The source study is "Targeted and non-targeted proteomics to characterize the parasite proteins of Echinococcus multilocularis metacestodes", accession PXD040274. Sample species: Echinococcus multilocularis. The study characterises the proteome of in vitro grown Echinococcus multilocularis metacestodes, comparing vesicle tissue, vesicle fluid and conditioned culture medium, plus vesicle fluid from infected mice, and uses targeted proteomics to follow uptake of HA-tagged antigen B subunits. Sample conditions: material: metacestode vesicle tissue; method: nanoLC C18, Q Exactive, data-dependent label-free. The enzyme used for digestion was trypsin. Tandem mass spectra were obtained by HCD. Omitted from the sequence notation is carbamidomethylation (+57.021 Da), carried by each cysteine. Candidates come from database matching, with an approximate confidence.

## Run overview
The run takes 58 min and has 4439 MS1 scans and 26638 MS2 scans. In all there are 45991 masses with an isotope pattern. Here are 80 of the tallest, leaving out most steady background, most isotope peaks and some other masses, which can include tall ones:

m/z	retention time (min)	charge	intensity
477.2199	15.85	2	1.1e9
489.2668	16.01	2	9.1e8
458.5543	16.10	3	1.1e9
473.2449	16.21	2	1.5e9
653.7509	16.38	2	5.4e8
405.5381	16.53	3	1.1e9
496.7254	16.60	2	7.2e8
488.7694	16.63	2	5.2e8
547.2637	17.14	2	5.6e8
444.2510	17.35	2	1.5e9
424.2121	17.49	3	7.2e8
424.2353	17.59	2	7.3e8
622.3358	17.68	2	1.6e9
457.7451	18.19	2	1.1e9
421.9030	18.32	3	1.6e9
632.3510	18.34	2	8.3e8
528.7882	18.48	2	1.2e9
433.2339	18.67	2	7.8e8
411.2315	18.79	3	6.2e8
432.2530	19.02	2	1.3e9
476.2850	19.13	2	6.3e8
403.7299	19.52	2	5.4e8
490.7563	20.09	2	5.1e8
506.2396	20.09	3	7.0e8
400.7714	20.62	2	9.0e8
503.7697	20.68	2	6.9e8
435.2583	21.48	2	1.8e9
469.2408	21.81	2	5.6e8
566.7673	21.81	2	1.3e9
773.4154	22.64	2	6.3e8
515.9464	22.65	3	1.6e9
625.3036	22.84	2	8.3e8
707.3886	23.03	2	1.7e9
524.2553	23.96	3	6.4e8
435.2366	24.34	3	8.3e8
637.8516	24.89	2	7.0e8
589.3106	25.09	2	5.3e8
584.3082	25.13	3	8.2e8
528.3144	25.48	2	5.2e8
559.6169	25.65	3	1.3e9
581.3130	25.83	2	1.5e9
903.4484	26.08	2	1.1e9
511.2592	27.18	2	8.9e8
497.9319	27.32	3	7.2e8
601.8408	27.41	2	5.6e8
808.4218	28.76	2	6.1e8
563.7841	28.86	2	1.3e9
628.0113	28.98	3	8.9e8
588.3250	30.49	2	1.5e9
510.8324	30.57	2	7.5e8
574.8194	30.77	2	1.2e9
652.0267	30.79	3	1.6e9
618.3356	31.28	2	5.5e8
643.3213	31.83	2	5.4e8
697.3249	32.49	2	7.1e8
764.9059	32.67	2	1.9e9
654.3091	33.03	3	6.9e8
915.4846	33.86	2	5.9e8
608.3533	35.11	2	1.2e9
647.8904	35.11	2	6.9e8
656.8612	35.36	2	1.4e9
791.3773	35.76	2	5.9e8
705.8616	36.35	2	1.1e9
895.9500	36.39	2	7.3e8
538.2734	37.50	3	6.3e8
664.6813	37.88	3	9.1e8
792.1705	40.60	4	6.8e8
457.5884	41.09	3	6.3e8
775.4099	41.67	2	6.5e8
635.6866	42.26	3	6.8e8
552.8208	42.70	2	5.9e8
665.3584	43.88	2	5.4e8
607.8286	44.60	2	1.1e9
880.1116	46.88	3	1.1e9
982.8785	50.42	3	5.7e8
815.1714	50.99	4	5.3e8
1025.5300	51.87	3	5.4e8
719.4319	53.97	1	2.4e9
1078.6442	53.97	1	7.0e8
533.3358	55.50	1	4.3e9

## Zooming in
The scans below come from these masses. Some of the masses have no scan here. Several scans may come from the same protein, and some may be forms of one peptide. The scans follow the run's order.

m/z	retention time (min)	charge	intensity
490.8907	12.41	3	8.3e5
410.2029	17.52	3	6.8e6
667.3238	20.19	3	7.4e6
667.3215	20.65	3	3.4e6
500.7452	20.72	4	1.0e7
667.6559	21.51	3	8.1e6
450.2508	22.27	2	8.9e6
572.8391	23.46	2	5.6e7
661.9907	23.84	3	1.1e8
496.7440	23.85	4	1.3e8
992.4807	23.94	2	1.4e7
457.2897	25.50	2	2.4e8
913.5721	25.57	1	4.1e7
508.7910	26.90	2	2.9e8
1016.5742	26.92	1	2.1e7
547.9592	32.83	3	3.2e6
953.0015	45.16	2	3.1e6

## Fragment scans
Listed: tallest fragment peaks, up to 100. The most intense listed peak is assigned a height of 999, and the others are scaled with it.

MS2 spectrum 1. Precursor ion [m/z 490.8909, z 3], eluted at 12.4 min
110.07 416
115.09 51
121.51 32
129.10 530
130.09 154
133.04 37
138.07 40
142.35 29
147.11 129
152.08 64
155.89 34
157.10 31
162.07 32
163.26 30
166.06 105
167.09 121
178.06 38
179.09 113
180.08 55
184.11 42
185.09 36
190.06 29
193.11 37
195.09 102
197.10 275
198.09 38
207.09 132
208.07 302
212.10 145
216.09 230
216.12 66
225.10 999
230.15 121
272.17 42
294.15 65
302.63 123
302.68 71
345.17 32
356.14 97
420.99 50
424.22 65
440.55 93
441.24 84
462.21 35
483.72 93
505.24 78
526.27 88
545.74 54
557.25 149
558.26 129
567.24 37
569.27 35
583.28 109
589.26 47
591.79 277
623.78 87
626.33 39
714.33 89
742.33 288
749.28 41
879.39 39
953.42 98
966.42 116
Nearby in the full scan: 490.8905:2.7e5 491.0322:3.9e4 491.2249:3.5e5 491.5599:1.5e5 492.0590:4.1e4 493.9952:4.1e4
Peptide matches:
* SHMGRPDGQPNM[Oxidation]K (0.99)
From: Phosphoglycerate kinase (EmuJ_001043100, A0A068YDR2)
Fragment ions: 110.07: imm(H), 129.10: y1-H2O, 130.09: y1-NH3, 147.11: y1, 197.10: a2, 207.09: b4++, 225.10: b2, 230.15: y2-CH4SO, 294.15: y2, 345.17: internal MGR, 356.14: b3, 441.24: y4-CH4SO, 483.72: b9++, 505.24: y4, 526.27: y10-CH4SO++, 558.26: y10++, 569.27: b5, 589.26: b11++, 591.79: y11-CH4SO++, 623.78: y11++, 626.33: y6-CH4SO, 966.42: b9

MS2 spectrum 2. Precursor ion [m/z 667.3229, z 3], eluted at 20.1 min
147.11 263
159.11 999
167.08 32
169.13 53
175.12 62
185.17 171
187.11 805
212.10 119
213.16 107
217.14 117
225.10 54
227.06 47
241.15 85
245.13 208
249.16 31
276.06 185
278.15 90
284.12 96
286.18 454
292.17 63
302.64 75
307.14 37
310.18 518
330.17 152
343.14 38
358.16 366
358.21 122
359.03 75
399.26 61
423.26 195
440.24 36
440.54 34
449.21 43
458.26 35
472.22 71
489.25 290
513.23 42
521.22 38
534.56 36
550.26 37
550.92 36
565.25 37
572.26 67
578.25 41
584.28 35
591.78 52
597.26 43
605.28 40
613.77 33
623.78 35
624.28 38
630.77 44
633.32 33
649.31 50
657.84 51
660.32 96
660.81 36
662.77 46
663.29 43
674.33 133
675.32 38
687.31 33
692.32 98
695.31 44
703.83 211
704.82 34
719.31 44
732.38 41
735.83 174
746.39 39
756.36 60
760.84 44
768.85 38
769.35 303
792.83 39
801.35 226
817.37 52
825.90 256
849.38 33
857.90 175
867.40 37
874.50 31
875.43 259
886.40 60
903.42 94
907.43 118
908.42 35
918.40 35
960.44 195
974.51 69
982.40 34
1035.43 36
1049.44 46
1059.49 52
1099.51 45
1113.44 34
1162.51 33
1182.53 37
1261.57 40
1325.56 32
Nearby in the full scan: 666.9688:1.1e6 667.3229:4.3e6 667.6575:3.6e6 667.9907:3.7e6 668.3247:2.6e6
Peptide matches:
* SVVLMSHM[Oxidation]GRPDGQPNMK (0.99)
From: Phosphoglycerate kinase (EmuJ_001043100, A0A068YDR2)
Fragment ions: 147.11: y1, 159.11: a2, 185.17: internal VL-CO, 187.11: b2, 212.10: internal PN, 213.16: internal VL, 217.14: internal LM-CO, 225.10: internal SH, 245.13: internal LM, 278.15: y2, 286.18: b3, 399.26: b4, 472.22: y4-NH3, 489.25: y4, 550.26: y10++, 572.26: y15+++, 623.78: y11++, 624.28: y11++ 13C, 674.33: y6, 703.83: y13-CH4SO++, 735.83: y13++, 756.36: b14++, 769.35: y14-CH4SO++, 801.35: y14++, 825.90: y15-CH4SO++, 849.38: y15-NH3++, 857.90: y15++, 875.43: y16-CH4SO++, 886.40: y8, 907.43: y16++

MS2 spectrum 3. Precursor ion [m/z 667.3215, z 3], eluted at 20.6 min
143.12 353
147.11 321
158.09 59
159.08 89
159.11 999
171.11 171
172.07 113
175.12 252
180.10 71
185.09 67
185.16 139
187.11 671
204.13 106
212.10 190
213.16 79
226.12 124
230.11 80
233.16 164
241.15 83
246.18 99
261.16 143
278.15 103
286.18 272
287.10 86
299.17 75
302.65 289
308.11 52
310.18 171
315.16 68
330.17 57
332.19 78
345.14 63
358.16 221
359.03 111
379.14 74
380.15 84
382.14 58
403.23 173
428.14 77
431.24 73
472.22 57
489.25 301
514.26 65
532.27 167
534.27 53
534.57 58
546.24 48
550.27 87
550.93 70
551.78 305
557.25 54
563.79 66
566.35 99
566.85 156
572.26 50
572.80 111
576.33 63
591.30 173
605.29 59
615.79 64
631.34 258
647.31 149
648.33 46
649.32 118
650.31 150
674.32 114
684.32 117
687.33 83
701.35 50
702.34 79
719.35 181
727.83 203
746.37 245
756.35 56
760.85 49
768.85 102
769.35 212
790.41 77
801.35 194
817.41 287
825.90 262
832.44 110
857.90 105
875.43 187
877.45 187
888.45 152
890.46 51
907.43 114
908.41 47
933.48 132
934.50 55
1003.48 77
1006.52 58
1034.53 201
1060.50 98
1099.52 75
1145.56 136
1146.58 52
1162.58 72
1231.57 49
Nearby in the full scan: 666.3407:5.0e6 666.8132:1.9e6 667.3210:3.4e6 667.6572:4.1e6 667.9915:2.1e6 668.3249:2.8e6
Same precursor as scan 2. A modification may sit on another residue here, which would move the fragments between the two sites. The peaks in common include scan 2's y2, y4, y6, y10++, y14++, y15++, y15+++ and y16++.
Peptide matches:
* SVVLM[Oxidation]SHMGRPDGQPNMK (0.99)
From: Phosphoglycerate kinase (EmuJ_001043100, A0A068YDR2)
Fragment ions: 147.11: y1, 159.11: a2, 187.11: b2, 278.15: y2, 286.18: b3, 472.22: y4-NH3, 489.25: y4, 550.27: y10++, 572.26: y15+++, 605.29: y16+++, 615.79: y11++, 674.32: y6, 684.32: y12++, 727.83: y13++, 756.35: b14++, 769.35: y14-CH4SO++, 801.35: y14++, 825.90: y15-CH4SO++, 857.90: y15++, 875.43: y16-CH4SO++, 907.43: y16++, 1099.52: y10
Looks chimeric with: ASNGDAWVEAQGK (2+, m/z 666.81): 159.08: b2, 204.13: y2, 332.19: y3, 403.23: y4, 532.27: y5, 631.34: y6, 888.45: y8

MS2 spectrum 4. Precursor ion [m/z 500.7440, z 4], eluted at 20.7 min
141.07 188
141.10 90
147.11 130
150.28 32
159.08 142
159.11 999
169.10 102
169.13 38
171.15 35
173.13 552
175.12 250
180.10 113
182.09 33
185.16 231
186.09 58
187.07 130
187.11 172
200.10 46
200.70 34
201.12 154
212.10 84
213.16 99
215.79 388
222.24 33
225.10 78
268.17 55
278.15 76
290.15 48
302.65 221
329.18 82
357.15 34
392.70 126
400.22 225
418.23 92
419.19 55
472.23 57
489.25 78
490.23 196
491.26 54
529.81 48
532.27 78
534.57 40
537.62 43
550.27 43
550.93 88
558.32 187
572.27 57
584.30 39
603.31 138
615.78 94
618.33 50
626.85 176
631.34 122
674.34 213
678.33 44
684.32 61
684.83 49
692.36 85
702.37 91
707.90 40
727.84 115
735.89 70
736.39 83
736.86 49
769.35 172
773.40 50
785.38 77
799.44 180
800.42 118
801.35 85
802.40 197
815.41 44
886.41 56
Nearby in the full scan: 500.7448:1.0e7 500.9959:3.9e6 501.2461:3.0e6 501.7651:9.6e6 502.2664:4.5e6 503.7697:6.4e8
Same neutral mass as scan 2, in a different charge state. A modification may sit on another residue here, which would move the fragments between the two sites. The peaks in common include scan 2's b2, y1, y2, y4, y8, y10++, y14++ and y15+++.
Peptide matches:
* SVVLM[Oxidation]SHMGRPDGQPNMK (0.98)
From: Phosphoglycerate kinase (EmuJ_001043100, A0A068YDR2)
Fragment ions: 147.11: y1, 159.11: a2, 169.10: b2-H2O, 187.11: b2, 268.17: b3-H2O, 278.15: y2, 472.23: y4-NH3, 489.25: y4, 534.57: y14+++, 550.27: y10++, 572.27: y15+++, 615.78: y11++, 684.32: y12++, 727.84: y13++, 769.35: y14-CH4SO++, 801.35: y14++, 886.41: y8

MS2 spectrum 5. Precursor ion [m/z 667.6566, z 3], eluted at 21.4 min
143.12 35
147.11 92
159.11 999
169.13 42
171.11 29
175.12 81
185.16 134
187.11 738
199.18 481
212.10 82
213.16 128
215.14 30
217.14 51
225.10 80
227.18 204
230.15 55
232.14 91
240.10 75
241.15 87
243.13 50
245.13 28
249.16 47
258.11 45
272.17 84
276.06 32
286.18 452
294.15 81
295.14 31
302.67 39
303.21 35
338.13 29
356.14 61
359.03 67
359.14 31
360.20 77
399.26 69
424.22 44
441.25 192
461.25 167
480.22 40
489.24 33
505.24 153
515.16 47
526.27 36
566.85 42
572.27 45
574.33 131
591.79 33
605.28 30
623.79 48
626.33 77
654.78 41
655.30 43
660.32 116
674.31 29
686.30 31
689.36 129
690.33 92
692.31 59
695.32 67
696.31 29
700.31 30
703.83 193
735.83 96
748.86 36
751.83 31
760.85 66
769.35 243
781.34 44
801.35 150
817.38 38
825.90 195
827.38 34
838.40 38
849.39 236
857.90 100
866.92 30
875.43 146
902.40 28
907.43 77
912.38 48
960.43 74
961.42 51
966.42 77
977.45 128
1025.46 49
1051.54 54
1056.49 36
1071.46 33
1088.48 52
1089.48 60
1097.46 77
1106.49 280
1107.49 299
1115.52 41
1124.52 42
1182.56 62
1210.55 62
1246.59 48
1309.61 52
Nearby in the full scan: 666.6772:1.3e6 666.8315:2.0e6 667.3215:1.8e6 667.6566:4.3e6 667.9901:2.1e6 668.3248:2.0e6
Peptide matches:
* SVVLMSHMGRPDGQPNM[Oxidation]K with an M+1 precursor (0.99)
From: Phosphoglycerate kinase (EmuJ_001043100, A0A068YDR2)
Fragment ions: 147.11: y1, 159.11: a2, 187.11: b2, 230.15: y2-CH4SO, 286.18: b3, 294.15: y2, 338.13: internal MSH-H2O, 356.14: internal MSH, 359.14: internal PNM[Oxidation], 399.26: b4, 441.25: y4-CH4SO, 505.24: y4, 572.27: y15+++, 591.79: y11-CH4SO++, 623.79: y11++, 626.33: y6-CH4SO, 660.32: y12-CH4SO++, 692.31: y12++, 703.83: y13-CH4SO++, 735.83: y13++, 769.35: y14-CH4SO++, 801.35: y14++, 825.90: y15-CH4SO++, 857.90: y15++, 875.43: y16-CH4SO++, 902.40: y8, 907.43: y16++, 1115.52: y10, 1182.56: y11-CH4SO

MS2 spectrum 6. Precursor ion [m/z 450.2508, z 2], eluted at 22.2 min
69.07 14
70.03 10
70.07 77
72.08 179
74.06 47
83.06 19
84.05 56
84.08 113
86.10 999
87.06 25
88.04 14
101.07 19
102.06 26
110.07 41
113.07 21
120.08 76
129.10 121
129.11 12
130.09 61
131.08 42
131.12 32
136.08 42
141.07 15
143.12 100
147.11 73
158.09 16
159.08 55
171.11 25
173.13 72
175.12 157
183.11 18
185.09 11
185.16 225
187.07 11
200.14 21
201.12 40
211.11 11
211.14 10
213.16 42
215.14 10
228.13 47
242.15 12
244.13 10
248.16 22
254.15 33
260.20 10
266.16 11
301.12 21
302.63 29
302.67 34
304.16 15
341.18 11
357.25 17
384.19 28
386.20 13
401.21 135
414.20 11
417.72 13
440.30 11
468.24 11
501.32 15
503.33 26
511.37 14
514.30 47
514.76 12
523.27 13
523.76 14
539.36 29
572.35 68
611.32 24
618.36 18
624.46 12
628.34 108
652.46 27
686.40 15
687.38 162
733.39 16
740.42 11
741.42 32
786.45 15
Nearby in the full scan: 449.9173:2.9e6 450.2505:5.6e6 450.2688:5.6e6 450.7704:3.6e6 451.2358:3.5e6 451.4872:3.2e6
Peptide matches:
* ASLNLPER (0.99)
From: RNA helicase (EmuJ_001180000, A0A068XU51)
Fragment ions: 70.07: imm(P), 84.05: imm(E-H2O), 86.10: imm(L/I), 87.06: imm(N), 102.06: imm(E), 129.11: imm(R), 131.08: a2, 141.07: b2-H2O, 158.09: y1-NH3, 159.08: b2, 173.13: internal SL-CO, 175.12: y1, 183.11: internal SL-H2O, 200.14: internal LN-CO, 201.12: internal SL, 211.14: internal LP, 228.13: internal LN, 254.15: b3-H2O, 304.16: y2, 384.19: y3-NH3, 386.20: b4, 401.21: y3, 514.30: y4, 611.32: y5-NH3, 628.34: y5, 741.42: y6

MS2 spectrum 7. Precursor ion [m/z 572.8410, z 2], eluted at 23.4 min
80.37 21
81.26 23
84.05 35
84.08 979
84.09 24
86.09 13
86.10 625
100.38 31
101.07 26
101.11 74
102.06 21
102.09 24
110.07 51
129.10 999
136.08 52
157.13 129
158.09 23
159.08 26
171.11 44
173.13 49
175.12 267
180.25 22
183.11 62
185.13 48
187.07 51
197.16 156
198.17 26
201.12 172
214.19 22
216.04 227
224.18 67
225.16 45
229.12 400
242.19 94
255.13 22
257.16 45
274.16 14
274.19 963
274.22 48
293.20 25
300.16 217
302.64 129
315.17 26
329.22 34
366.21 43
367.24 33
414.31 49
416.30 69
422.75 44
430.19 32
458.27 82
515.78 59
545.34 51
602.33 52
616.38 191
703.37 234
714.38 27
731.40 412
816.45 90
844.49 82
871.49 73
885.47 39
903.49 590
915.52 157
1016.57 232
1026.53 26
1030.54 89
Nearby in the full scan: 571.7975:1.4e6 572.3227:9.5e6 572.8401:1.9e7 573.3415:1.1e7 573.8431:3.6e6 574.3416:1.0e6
Peptide matches:
* KLSITNVDVR (0.99)
From: Phosphoglycerate kinase (EmuJ_001043100, A0A068YDR2)
Fragment ions: 84.08: imm(K-NH3), 86.10: imm(L/I), 101.11: a1, 158.09: y1-NH3, 175.12: y1, 214.19: a2, 224.18: b2-H2O, 225.16: b2-NH3, 242.19: b2, 257.16: y2-NH3, 274.19: y2, 315.17: internal TNV, 329.22: b3, 430.19: internal TNVD, 602.33: y5, 703.37: y6, 816.45: y7, 871.49: b8, 903.49: y8, 1016.57: y9
Looks chimeric with: IDAIDAEKLR (2+, m/z 572.32): 229.12: b2, 300.16: b3, 416.30: y3, 545.34: y4, 616.38: y5, 731.40: y6, 844.49: y7, 915.52: y8, 1030.54: y9

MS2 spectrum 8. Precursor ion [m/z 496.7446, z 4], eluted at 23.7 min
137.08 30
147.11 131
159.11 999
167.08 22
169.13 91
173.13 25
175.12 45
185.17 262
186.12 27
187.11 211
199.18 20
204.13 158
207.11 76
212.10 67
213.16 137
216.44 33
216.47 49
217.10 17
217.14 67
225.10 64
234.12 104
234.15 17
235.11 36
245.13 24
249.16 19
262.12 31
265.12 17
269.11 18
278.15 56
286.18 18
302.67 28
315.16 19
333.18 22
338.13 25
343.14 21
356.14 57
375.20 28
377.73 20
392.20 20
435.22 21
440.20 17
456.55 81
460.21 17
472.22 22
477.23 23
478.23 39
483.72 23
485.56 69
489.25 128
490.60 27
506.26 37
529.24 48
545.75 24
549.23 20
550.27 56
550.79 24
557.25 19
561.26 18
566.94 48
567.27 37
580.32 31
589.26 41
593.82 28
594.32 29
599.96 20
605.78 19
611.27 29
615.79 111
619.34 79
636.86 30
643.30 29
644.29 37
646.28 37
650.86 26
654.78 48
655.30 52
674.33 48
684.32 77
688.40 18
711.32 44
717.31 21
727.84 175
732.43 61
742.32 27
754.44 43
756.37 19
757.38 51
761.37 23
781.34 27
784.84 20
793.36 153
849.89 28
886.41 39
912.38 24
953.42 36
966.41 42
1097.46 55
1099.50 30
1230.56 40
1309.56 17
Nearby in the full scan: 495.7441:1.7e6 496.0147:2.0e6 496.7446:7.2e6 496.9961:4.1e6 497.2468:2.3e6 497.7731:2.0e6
Relative to scan 3, this peptide measures about 15.99 Da lighter. The peaks in common include scan 3's b3, y1, y2, y4, y6, y10++, y11++ and y13++. Shifted by that mass, divided by the ion's charge: that scan's y14++ to 793.36, y15++ to 849.89, y15+++ to 566.94, y16+++ to 599.96.
Peptide matches:
* SVVLMSHMGRPDGQPNMK (0.99)
From: Phosphoglycerate kinase (EmuJ_001043100, A0A068YDR2)
Fragment ions: 147.11: y1, 159.11: a2, 185.17: internal VL-CO, 187.11: b2, 212.10: internal PN, 213.16: internal VL, 225.10: internal SH, 245.13: y4++, 269.11: internal HM, 278.15: y2, 286.18: b3, 338.13: internal MSH-H2O, 343.14: internal PNM, 356.14: internal MSH, 392.20: y3, 472.22: y4-NH3, 485.56: y13+++, 489.25: y4, 529.24: y14+++, 550.27: y10++, 566.94: y15+++, 599.96: y16+++, 615.79: y11++, 674.33: y6, 727.84: y13++, 784.84: y14-NH3++, 793.36: y14++, 849.89: y15++, 886.41: y8, 1230.56: y11
Looks chimeric with: NFILASNSK (2+, m/z 497.27): 234.15: y2, 262.12: b2, 375.20: b3, 435.22: y4, 506.26: y5, 619.34: y6, 732.43: y7

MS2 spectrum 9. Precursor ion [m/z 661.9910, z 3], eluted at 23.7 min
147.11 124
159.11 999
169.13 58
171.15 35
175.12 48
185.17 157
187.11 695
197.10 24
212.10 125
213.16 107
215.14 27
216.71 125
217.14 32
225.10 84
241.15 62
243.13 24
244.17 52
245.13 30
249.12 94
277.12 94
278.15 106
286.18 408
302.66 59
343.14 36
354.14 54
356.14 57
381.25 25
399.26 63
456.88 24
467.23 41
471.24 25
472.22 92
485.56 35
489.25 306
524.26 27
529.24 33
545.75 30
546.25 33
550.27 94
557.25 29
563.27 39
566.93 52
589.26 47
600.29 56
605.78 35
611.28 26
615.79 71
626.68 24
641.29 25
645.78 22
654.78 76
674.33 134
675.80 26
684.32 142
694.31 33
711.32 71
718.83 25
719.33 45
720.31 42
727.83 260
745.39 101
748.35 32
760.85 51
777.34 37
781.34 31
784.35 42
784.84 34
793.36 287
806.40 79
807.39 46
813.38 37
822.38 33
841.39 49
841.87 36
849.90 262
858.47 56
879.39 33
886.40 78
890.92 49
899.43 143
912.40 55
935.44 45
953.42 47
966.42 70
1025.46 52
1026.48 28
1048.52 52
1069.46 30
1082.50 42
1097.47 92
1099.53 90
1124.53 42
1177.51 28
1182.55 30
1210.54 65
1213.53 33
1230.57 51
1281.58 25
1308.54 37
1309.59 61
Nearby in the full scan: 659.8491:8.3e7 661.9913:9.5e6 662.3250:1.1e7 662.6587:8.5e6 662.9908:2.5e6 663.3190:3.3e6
The same neutral mass as scan 8, at another charge and at about the same time. Shared peaks include that scan's y6, y10++, y11, y11++, y13++, y14++, y15++ and y15+++.
Peptide matches:
* SVVLMSHMGRPDGQPNMK (0.99)
From: Phosphoglycerate kinase (EmuJ_001043100, A0A068YDR2)
Fragment ions: 147.11: y1, 159.11: a2, 185.17: internal VL-CO, 187.11: b2, 197.10: internal SH-CO, 212.10: internal PN, 213.16: internal VL, 217.14: internal LM-CO, 225.10: internal SH, 245.13: internal LM, 278.15: y2, 286.18: b3, 343.14: internal PNM, 356.14: internal MSH, 381.25: b4-H2O, 399.26: b4, 471.24: y4-H2O, 472.22: y4-NH3, 489.25: y4, 550.27: y10++, 566.93: y15+++, 600.29: y5-NH3, 615.79: y11++, 674.33: y6, 718.83: y13-H2O++, 719.33: y13-NH3++, 727.83: y13++, 748.35: b14++, 784.35: y14-H2O++, 784.84: y14-NH3++, 793.36: y14++, 849.90: y15++, 890.92: y16-NH3++, 899.43: y16++, 1082.50: y10-NH3, 1099.53: y10, 1213.53: y11-NH3, 1230.57: y11

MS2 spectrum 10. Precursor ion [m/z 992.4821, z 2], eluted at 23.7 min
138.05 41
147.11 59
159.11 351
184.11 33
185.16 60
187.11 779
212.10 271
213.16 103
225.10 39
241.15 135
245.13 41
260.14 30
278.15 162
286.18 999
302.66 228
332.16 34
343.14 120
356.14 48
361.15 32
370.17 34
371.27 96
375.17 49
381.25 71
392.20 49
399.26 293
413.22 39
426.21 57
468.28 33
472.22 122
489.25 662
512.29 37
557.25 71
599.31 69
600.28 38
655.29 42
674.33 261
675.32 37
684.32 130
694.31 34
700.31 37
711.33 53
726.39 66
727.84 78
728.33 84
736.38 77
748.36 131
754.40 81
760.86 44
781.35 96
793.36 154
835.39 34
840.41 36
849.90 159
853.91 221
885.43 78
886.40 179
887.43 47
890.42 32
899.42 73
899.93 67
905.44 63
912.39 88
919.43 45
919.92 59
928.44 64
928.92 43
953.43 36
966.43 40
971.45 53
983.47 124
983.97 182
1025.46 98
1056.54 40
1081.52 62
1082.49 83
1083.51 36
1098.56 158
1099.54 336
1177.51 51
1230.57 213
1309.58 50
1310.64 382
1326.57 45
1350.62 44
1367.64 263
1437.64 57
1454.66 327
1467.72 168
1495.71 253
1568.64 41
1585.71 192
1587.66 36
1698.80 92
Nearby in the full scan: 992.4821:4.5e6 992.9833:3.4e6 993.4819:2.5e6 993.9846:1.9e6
Same neutral mass as scan 8, in a different charge state and at about the same time. The peaks in common include that scan's y3, y4, y6, y8, y11, y13++, y14++ and y15++.
Peptide matches:
* SVVLMSHMGRPDGQPNMK (0.99)
From: Phosphoglycerate kinase (EmuJ_001043100, A0A068YDR2)
Fragment ions: 147.11: y1, 159.11: a2, 184.11: internal PN-CO, 185.16: internal VL-CO, 187.11: b2, 212.10: internal PN, 213.16: internal VL, 225.10: internal SH, 245.13: internal LM, 260.14: y2-H2O, 278.15: y2, 286.18: b3, 332.16: internal LMS, 343.14: internal PNM, 356.14: internal MSH, 371.27: a4, 375.17: y3-NH3, 381.25: b4-H2O, 392.20: y3, 399.26: b4, 426.21: internal GRPD, 472.22: y4-NH3, 489.25: y4, 512.29: b5-H2O, 599.31: b6-H2O, 600.28: y5-NH3, 674.33: y6, 675.32: b13-H2O++, 684.32: b13++, 726.39: a7, 727.84: y13++, 728.33: y13++ 13C, 736.38: b7-H2O, 748.36: b14++, 754.40: b7, 793.36: y14++, 849.90: y15++, 853.91: b16++, 885.43: b8, 886.40: y8, 890.42: y16-H2O++, 899.42: y16++, 919.43: b17++, 983.47: parent-H2O++, 983.97: parent-NH3++, 1081.52: b10-NH3, 1082.49: y10-NH3, 1098.56: b10, 1099.54: y10, 1230.57: y11, 1310.64: b12, 1350.62: b13-NH3, 1367.64: b13, 1437.64: y13-NH3, 1454.66: y13, 1467.72: a14, 1495.71: b14, 1585.71: y14, 1698.80: y15

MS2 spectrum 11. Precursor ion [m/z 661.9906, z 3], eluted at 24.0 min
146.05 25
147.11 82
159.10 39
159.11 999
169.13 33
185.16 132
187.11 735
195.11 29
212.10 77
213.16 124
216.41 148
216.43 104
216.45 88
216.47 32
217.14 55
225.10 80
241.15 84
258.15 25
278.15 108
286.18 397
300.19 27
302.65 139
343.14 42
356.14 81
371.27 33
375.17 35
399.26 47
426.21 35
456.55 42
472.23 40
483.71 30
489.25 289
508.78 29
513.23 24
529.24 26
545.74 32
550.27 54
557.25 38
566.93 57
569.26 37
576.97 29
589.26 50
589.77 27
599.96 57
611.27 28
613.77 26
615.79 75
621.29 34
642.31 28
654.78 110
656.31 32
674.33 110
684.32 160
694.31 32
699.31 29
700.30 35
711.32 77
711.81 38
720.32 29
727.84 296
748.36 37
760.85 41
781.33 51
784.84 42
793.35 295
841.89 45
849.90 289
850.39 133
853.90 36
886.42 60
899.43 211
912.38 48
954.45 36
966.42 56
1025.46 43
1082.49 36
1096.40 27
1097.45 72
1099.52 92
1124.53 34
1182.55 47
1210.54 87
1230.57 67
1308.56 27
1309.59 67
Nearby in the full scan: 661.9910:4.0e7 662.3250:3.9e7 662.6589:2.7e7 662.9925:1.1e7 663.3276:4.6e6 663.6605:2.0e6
The same neutral mass as scan 10, at another charge and at about the same time. The peaks in common include scan 10's y6, y8, y10, y11, y13++, y14++, y15++ and y16++.
Peptide matches:
* SVVLMSHMGRPDGQPNMK (0.99)
From: Phosphoglycerate kinase (EmuJ_001043100, A0A068YDR2)
Fragment ions: 147.11: y1, 159.11: a2, 185.16: internal VL-CO, 187.11: b2, 212.10: internal PN, 213.16: internal VL, 225.10: internal SH, 278.15: y2, 286.18: b3, 343.14: internal PNM, 356.14: internal MSH, 371.27: a4, 375.17: y3-NH3, 399.26: b4, 426.21: internal GRPD, 472.23: y4-NH3, 489.25: y4, 550.27: y10++, 566.93: y15+++, 599.96: y16+++, 615.79: y11++, 656.31: parent-NH3+++, 674.33: y6, 684.32: b13++, 727.84: y13++, 748.36: b14++, 784.84: y14-NH3++, 793.35: y14++, 849.90: y15++, 853.90: b16++, 886.42: y8, 899.43: y16++, 1025.46: y9-NH3, 1082.49: y10-NH3, 1099.52: y10, 1230.57: y11

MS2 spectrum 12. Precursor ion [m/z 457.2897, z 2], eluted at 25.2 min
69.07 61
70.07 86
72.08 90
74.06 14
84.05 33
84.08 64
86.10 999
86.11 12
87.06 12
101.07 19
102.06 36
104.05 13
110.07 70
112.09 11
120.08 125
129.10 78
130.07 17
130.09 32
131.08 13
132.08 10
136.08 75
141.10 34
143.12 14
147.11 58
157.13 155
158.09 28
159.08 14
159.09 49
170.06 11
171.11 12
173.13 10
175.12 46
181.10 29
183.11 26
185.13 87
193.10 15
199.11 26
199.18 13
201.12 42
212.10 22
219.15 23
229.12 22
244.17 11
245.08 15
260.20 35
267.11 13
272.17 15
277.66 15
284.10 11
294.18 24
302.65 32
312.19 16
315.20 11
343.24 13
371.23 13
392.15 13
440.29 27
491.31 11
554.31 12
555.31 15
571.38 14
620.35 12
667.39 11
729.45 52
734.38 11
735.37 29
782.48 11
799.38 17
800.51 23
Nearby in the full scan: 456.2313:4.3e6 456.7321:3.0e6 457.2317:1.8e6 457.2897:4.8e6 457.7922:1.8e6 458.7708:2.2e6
Peptide matches:
* IASAIPTIK (0.99)
From: Phosphoglycerate kinase (EmuJ_001043100, A0A068YDR2)
Fragment ions: 70.07: imm(P), 74.06: imm(T), 84.08: imm(K-NH3), 86.10: imm(L/I), 129.10: y1-H2O, 130.09: y1-NH3, 131.08: internal AS-CO, 147.11: y1, 157.13: a2, 159.08: internal AS, 171.11: internal PT-CO, 181.10: internal PT-H2O, 185.13: b2, 199.11: internal PT, 244.17: a3, 260.20: y2, 294.18: internal IPT-H2O, 312.19: internal IPT, 343.24: y3-H2O, 440.29: y4-H2O, 571.38: y5, 729.45: y7, 782.48: y8-H2O

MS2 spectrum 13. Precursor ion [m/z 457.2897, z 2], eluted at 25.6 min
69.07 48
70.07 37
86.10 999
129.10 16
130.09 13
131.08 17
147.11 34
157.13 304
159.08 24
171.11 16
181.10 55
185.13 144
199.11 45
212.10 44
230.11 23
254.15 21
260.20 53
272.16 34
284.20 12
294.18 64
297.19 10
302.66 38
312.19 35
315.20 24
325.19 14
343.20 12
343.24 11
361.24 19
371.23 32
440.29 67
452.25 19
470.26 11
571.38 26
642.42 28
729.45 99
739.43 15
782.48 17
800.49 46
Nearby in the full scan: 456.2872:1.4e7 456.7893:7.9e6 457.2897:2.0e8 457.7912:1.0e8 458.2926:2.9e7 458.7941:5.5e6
Same precursor as scan 12 and at about the same time. Shared peaks include that scan's b2, y1, y2, y5 and y7.
Peptide matches:
* IASAIPTIK (0.99)
From: Phosphoglycerate kinase (EmuJ_001043100, A0A068YDR2)
Fragment ions: 70.07: imm(P), 86.10: imm(L/I), 129.10: y1-H2O, 130.09: y1-NH3, 131.08: internal AS-CO, 147.11: y1, 157.13: a2, 159.08: internal AS, 171.11: internal PT-CO, 181.10: internal PT-H2O, 185.13: b2, 199.11: internal PT, 212.10: internal ASA-H2O, 230.11: internal ASA, 254.15: b3-H2O, 260.20: y2, 272.16: b3, 294.18: internal IPT-H2O, 312.19: internal IPT, 315.20: a4, 325.19: b4-H2O, 343.20: b4, 343.24: y3-H2O, 361.24: y3, 440.29: y4-H2O, 571.38: y5, 642.42: y6, 729.45: y7, 782.48: y8-H2O, 800.49: y8

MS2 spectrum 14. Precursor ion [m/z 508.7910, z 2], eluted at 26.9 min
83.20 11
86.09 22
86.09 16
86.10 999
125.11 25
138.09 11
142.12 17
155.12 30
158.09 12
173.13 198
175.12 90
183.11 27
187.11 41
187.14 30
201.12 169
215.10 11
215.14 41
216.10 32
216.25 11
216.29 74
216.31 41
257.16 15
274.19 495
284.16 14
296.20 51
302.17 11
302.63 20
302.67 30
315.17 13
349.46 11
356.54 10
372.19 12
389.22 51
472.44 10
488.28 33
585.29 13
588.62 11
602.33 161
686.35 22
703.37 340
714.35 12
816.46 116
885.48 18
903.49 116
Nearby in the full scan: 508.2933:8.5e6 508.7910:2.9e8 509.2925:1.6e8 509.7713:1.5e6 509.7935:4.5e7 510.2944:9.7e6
Against scan 7, the neutral mass is about 128.10 Da lighter. Shared peaks include scan 7's y1, y2, y5, y6, y7 and y8.
Peptide matches:
* LSITNVDVR (0.99)
From: Phosphoglycerate kinase (EmuJ_001043100, A0A068YDR2)
Fragment ions: 86.10: imm(L/I), 158.09: y1-NH3, 173.13: a2, 175.12: y1, 183.11: b2-H2O, 187.11: internal VD-CO, 187.14: internal IT-CO, 201.12: b2, 215.10: internal VD, 215.14: internal IT, 216.10: internal TN, 257.16: y2-NH3, 274.19: y2, 284.16: internal SIT-H2O, 296.20: b3-H2O, 302.17: internal SIT, 315.17: internal TNV, 372.19: y3-NH3, 389.22: y3, 488.28: y4, 602.33: y5, 686.35: y6-NH3, 703.37: y6, 816.46: y7, 885.48: y8-H2O, 903.49: y8

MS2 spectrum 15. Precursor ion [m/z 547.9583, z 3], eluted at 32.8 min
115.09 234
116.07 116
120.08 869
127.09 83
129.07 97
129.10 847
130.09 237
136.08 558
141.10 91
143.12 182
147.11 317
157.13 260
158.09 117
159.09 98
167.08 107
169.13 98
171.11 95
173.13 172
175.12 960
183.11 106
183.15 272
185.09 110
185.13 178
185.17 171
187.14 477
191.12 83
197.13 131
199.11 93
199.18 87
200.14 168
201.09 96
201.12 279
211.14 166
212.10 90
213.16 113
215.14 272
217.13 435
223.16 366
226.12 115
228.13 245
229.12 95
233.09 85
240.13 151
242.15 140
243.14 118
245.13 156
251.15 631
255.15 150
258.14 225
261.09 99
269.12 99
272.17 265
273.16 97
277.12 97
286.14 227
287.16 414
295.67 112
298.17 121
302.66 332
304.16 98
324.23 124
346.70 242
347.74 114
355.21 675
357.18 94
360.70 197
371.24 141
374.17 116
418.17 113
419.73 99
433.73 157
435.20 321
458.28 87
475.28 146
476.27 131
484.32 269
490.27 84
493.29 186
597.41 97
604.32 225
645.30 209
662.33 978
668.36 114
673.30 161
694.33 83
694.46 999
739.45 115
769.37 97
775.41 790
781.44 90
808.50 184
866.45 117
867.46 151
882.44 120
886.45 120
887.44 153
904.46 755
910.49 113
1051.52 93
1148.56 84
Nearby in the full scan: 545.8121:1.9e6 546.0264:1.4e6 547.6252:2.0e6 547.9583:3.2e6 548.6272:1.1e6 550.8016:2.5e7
Peptide matches:
* HLKNPFEINLMER with an M+1 precursor (0.99)
From: RNA helicase (EmuJ_001180000, A0A068XU51)
Fragment ions: 120.08: imm(F), 158.09: y1-NH3, 175.12: y1, 223.16: a2, 251.15: b2, 287.16: b5-NH3++, 295.67: b5++, 304.16: y2, 357.18: internal EIN, 360.70: b6-NH3++, 374.17: internal PFE, 418.17: y3-NH3, 433.73: b7++, 435.20: y3, 475.28: b4-H2O, 476.27: b4-NH3, 490.27: b8++, 493.29: b4, 645.30: y5-NH3, 662.33: y5, 775.41: y6, 866.45: b7, 867.46: b7 13C, 886.45: y7-H2O, 887.44: y7-H2O 13C, 904.46: y7, 1051.52: y8

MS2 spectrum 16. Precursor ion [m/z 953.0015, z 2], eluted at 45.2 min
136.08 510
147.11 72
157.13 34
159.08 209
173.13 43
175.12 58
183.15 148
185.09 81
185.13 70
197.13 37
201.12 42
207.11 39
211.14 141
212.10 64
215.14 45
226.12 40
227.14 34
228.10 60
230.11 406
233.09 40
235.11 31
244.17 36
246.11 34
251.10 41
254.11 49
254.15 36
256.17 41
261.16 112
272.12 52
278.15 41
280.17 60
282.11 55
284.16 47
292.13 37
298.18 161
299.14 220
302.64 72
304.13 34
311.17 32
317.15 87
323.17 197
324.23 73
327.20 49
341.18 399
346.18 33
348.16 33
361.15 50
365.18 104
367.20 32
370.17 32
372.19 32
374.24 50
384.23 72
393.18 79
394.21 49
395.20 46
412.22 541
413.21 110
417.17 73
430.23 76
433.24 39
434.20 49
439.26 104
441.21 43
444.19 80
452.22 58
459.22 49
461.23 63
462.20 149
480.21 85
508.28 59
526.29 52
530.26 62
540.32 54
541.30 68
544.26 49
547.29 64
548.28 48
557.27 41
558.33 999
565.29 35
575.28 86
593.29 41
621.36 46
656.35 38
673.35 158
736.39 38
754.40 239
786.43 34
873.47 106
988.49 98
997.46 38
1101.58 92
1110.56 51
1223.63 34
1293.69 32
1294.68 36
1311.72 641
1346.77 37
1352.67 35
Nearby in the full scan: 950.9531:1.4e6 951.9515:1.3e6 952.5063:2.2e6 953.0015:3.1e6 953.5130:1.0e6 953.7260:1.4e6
Peptide matches:
* TGAYSIPILDSIDPSLNK with an M+1 precursor (0.99)
From: RNA helicase (EmuJ_001180000, A0A068XU51)
Fragment ions: 136.08: imm(Y), 147.11: y1, 159.08: b2, 173.13: internal SI-CO, 183.15: internal IP-CO, 185.09: internal PS, 201.12: internal SI, 207.11: internal AY-CO, 211.14: internal IP, 212.10: b3-H2O, 230.11: b3, 233.09: internal YS-H2O, 235.11: internal AY, 251.10: internal YS, 261.16: y2, 280.17: internal SIP-H2O, 292.13: internal GAY, 298.18: internal SIP, 324.23: internal IPI, 365.18: a4, 374.24: y3, 393.18: b4, 412.22: internal PSLN, 439.26: internal PILD, 462.20: b5-H2O, 480.21: b5, 541.30: y5-NH3, 558.33: y5, 565.29: a6, 575.28: b6-H2O, 593.29: b6, 673.35: y6, 786.43: y7, 873.47: y8, 988.49: y9, 1101.58: y10, 1294.68: y12-NH3, 1311.72: y12

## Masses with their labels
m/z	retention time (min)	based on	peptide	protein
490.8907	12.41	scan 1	SHMGRPDGQPNM[Oxidation]K	Phosphoglycerate kinase (A0A068YDR2)
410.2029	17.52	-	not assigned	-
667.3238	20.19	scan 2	SVVLMSHM[Oxidation]GRPDGQPNMK	Phosphoglycerate kinase (A0A068YDR2)
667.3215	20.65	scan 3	SVVLM[Oxidation]SHMGRPDGQPNMK	Phosphoglycerate kinase (A0A068YDR2)
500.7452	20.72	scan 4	SVVLM[Oxidation]SHMGRPDGQPNMK	Phosphoglycerate kinase (A0A068YDR2)
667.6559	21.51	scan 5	SVVLMSHMGRPDGQPNM[Oxidation]K with an M+1 precursor	Phosphoglycerate kinase (A0A068YDR2)
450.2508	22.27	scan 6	ASLNLPER	RNA helicase (A0A068XU51)
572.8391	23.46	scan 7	KLSITNVDVR	Phosphoglycerate kinase (A0A068YDR2)
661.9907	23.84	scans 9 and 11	SVVLMSHMGRPDGQPNMK	Phosphoglycerate kinase (A0A068YDR2)
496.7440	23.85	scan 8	SVVLMSHMGRPDGQPNMK	Phosphoglycerate kinase (A0A068YDR2)
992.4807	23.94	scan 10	SVVLMSHMGRPDGQPNMK	Phosphoglycerate kinase (A0A068YDR2)
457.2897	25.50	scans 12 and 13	IASAIPTIK	Phosphoglycerate kinase (A0A068YDR2)
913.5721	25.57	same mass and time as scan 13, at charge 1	IASAIPTIK	Phosphoglycerate kinase (A0A068YDR2)
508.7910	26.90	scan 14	LSITNVDVR	Phosphoglycerate kinase (A0A068YDR2)
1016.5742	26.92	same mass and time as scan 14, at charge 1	LSITNVDVR	Phosphoglycerate kinase (A0A068YDR2)
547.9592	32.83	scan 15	HLKNPFEINLMER with an M+1 precursor	RNA helicase (A0A068XU51)
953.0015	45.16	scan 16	TGAYSIPILDSIDPSLNK with an M+1 precursor	RNA helicase (A0A068XU51)

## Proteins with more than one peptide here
- Scans 1, 2, 3, 4, 5, 7, 8, 9, 10, 11, 12, 13 and 14: 5 peptides of Phosphoglycerate kinase (EmuJ_001043100, A0A068YDR2). These scans cover residues 5-14, 39-47 and 56-73 of its 433 residues.
- Scans 6, 15 and 16: 3 peptides of RNA helicase (EmuJ_001180000, A0A068XU51). These scans cover residues 15-22, 88-105 and 231-243 of its 444 residues.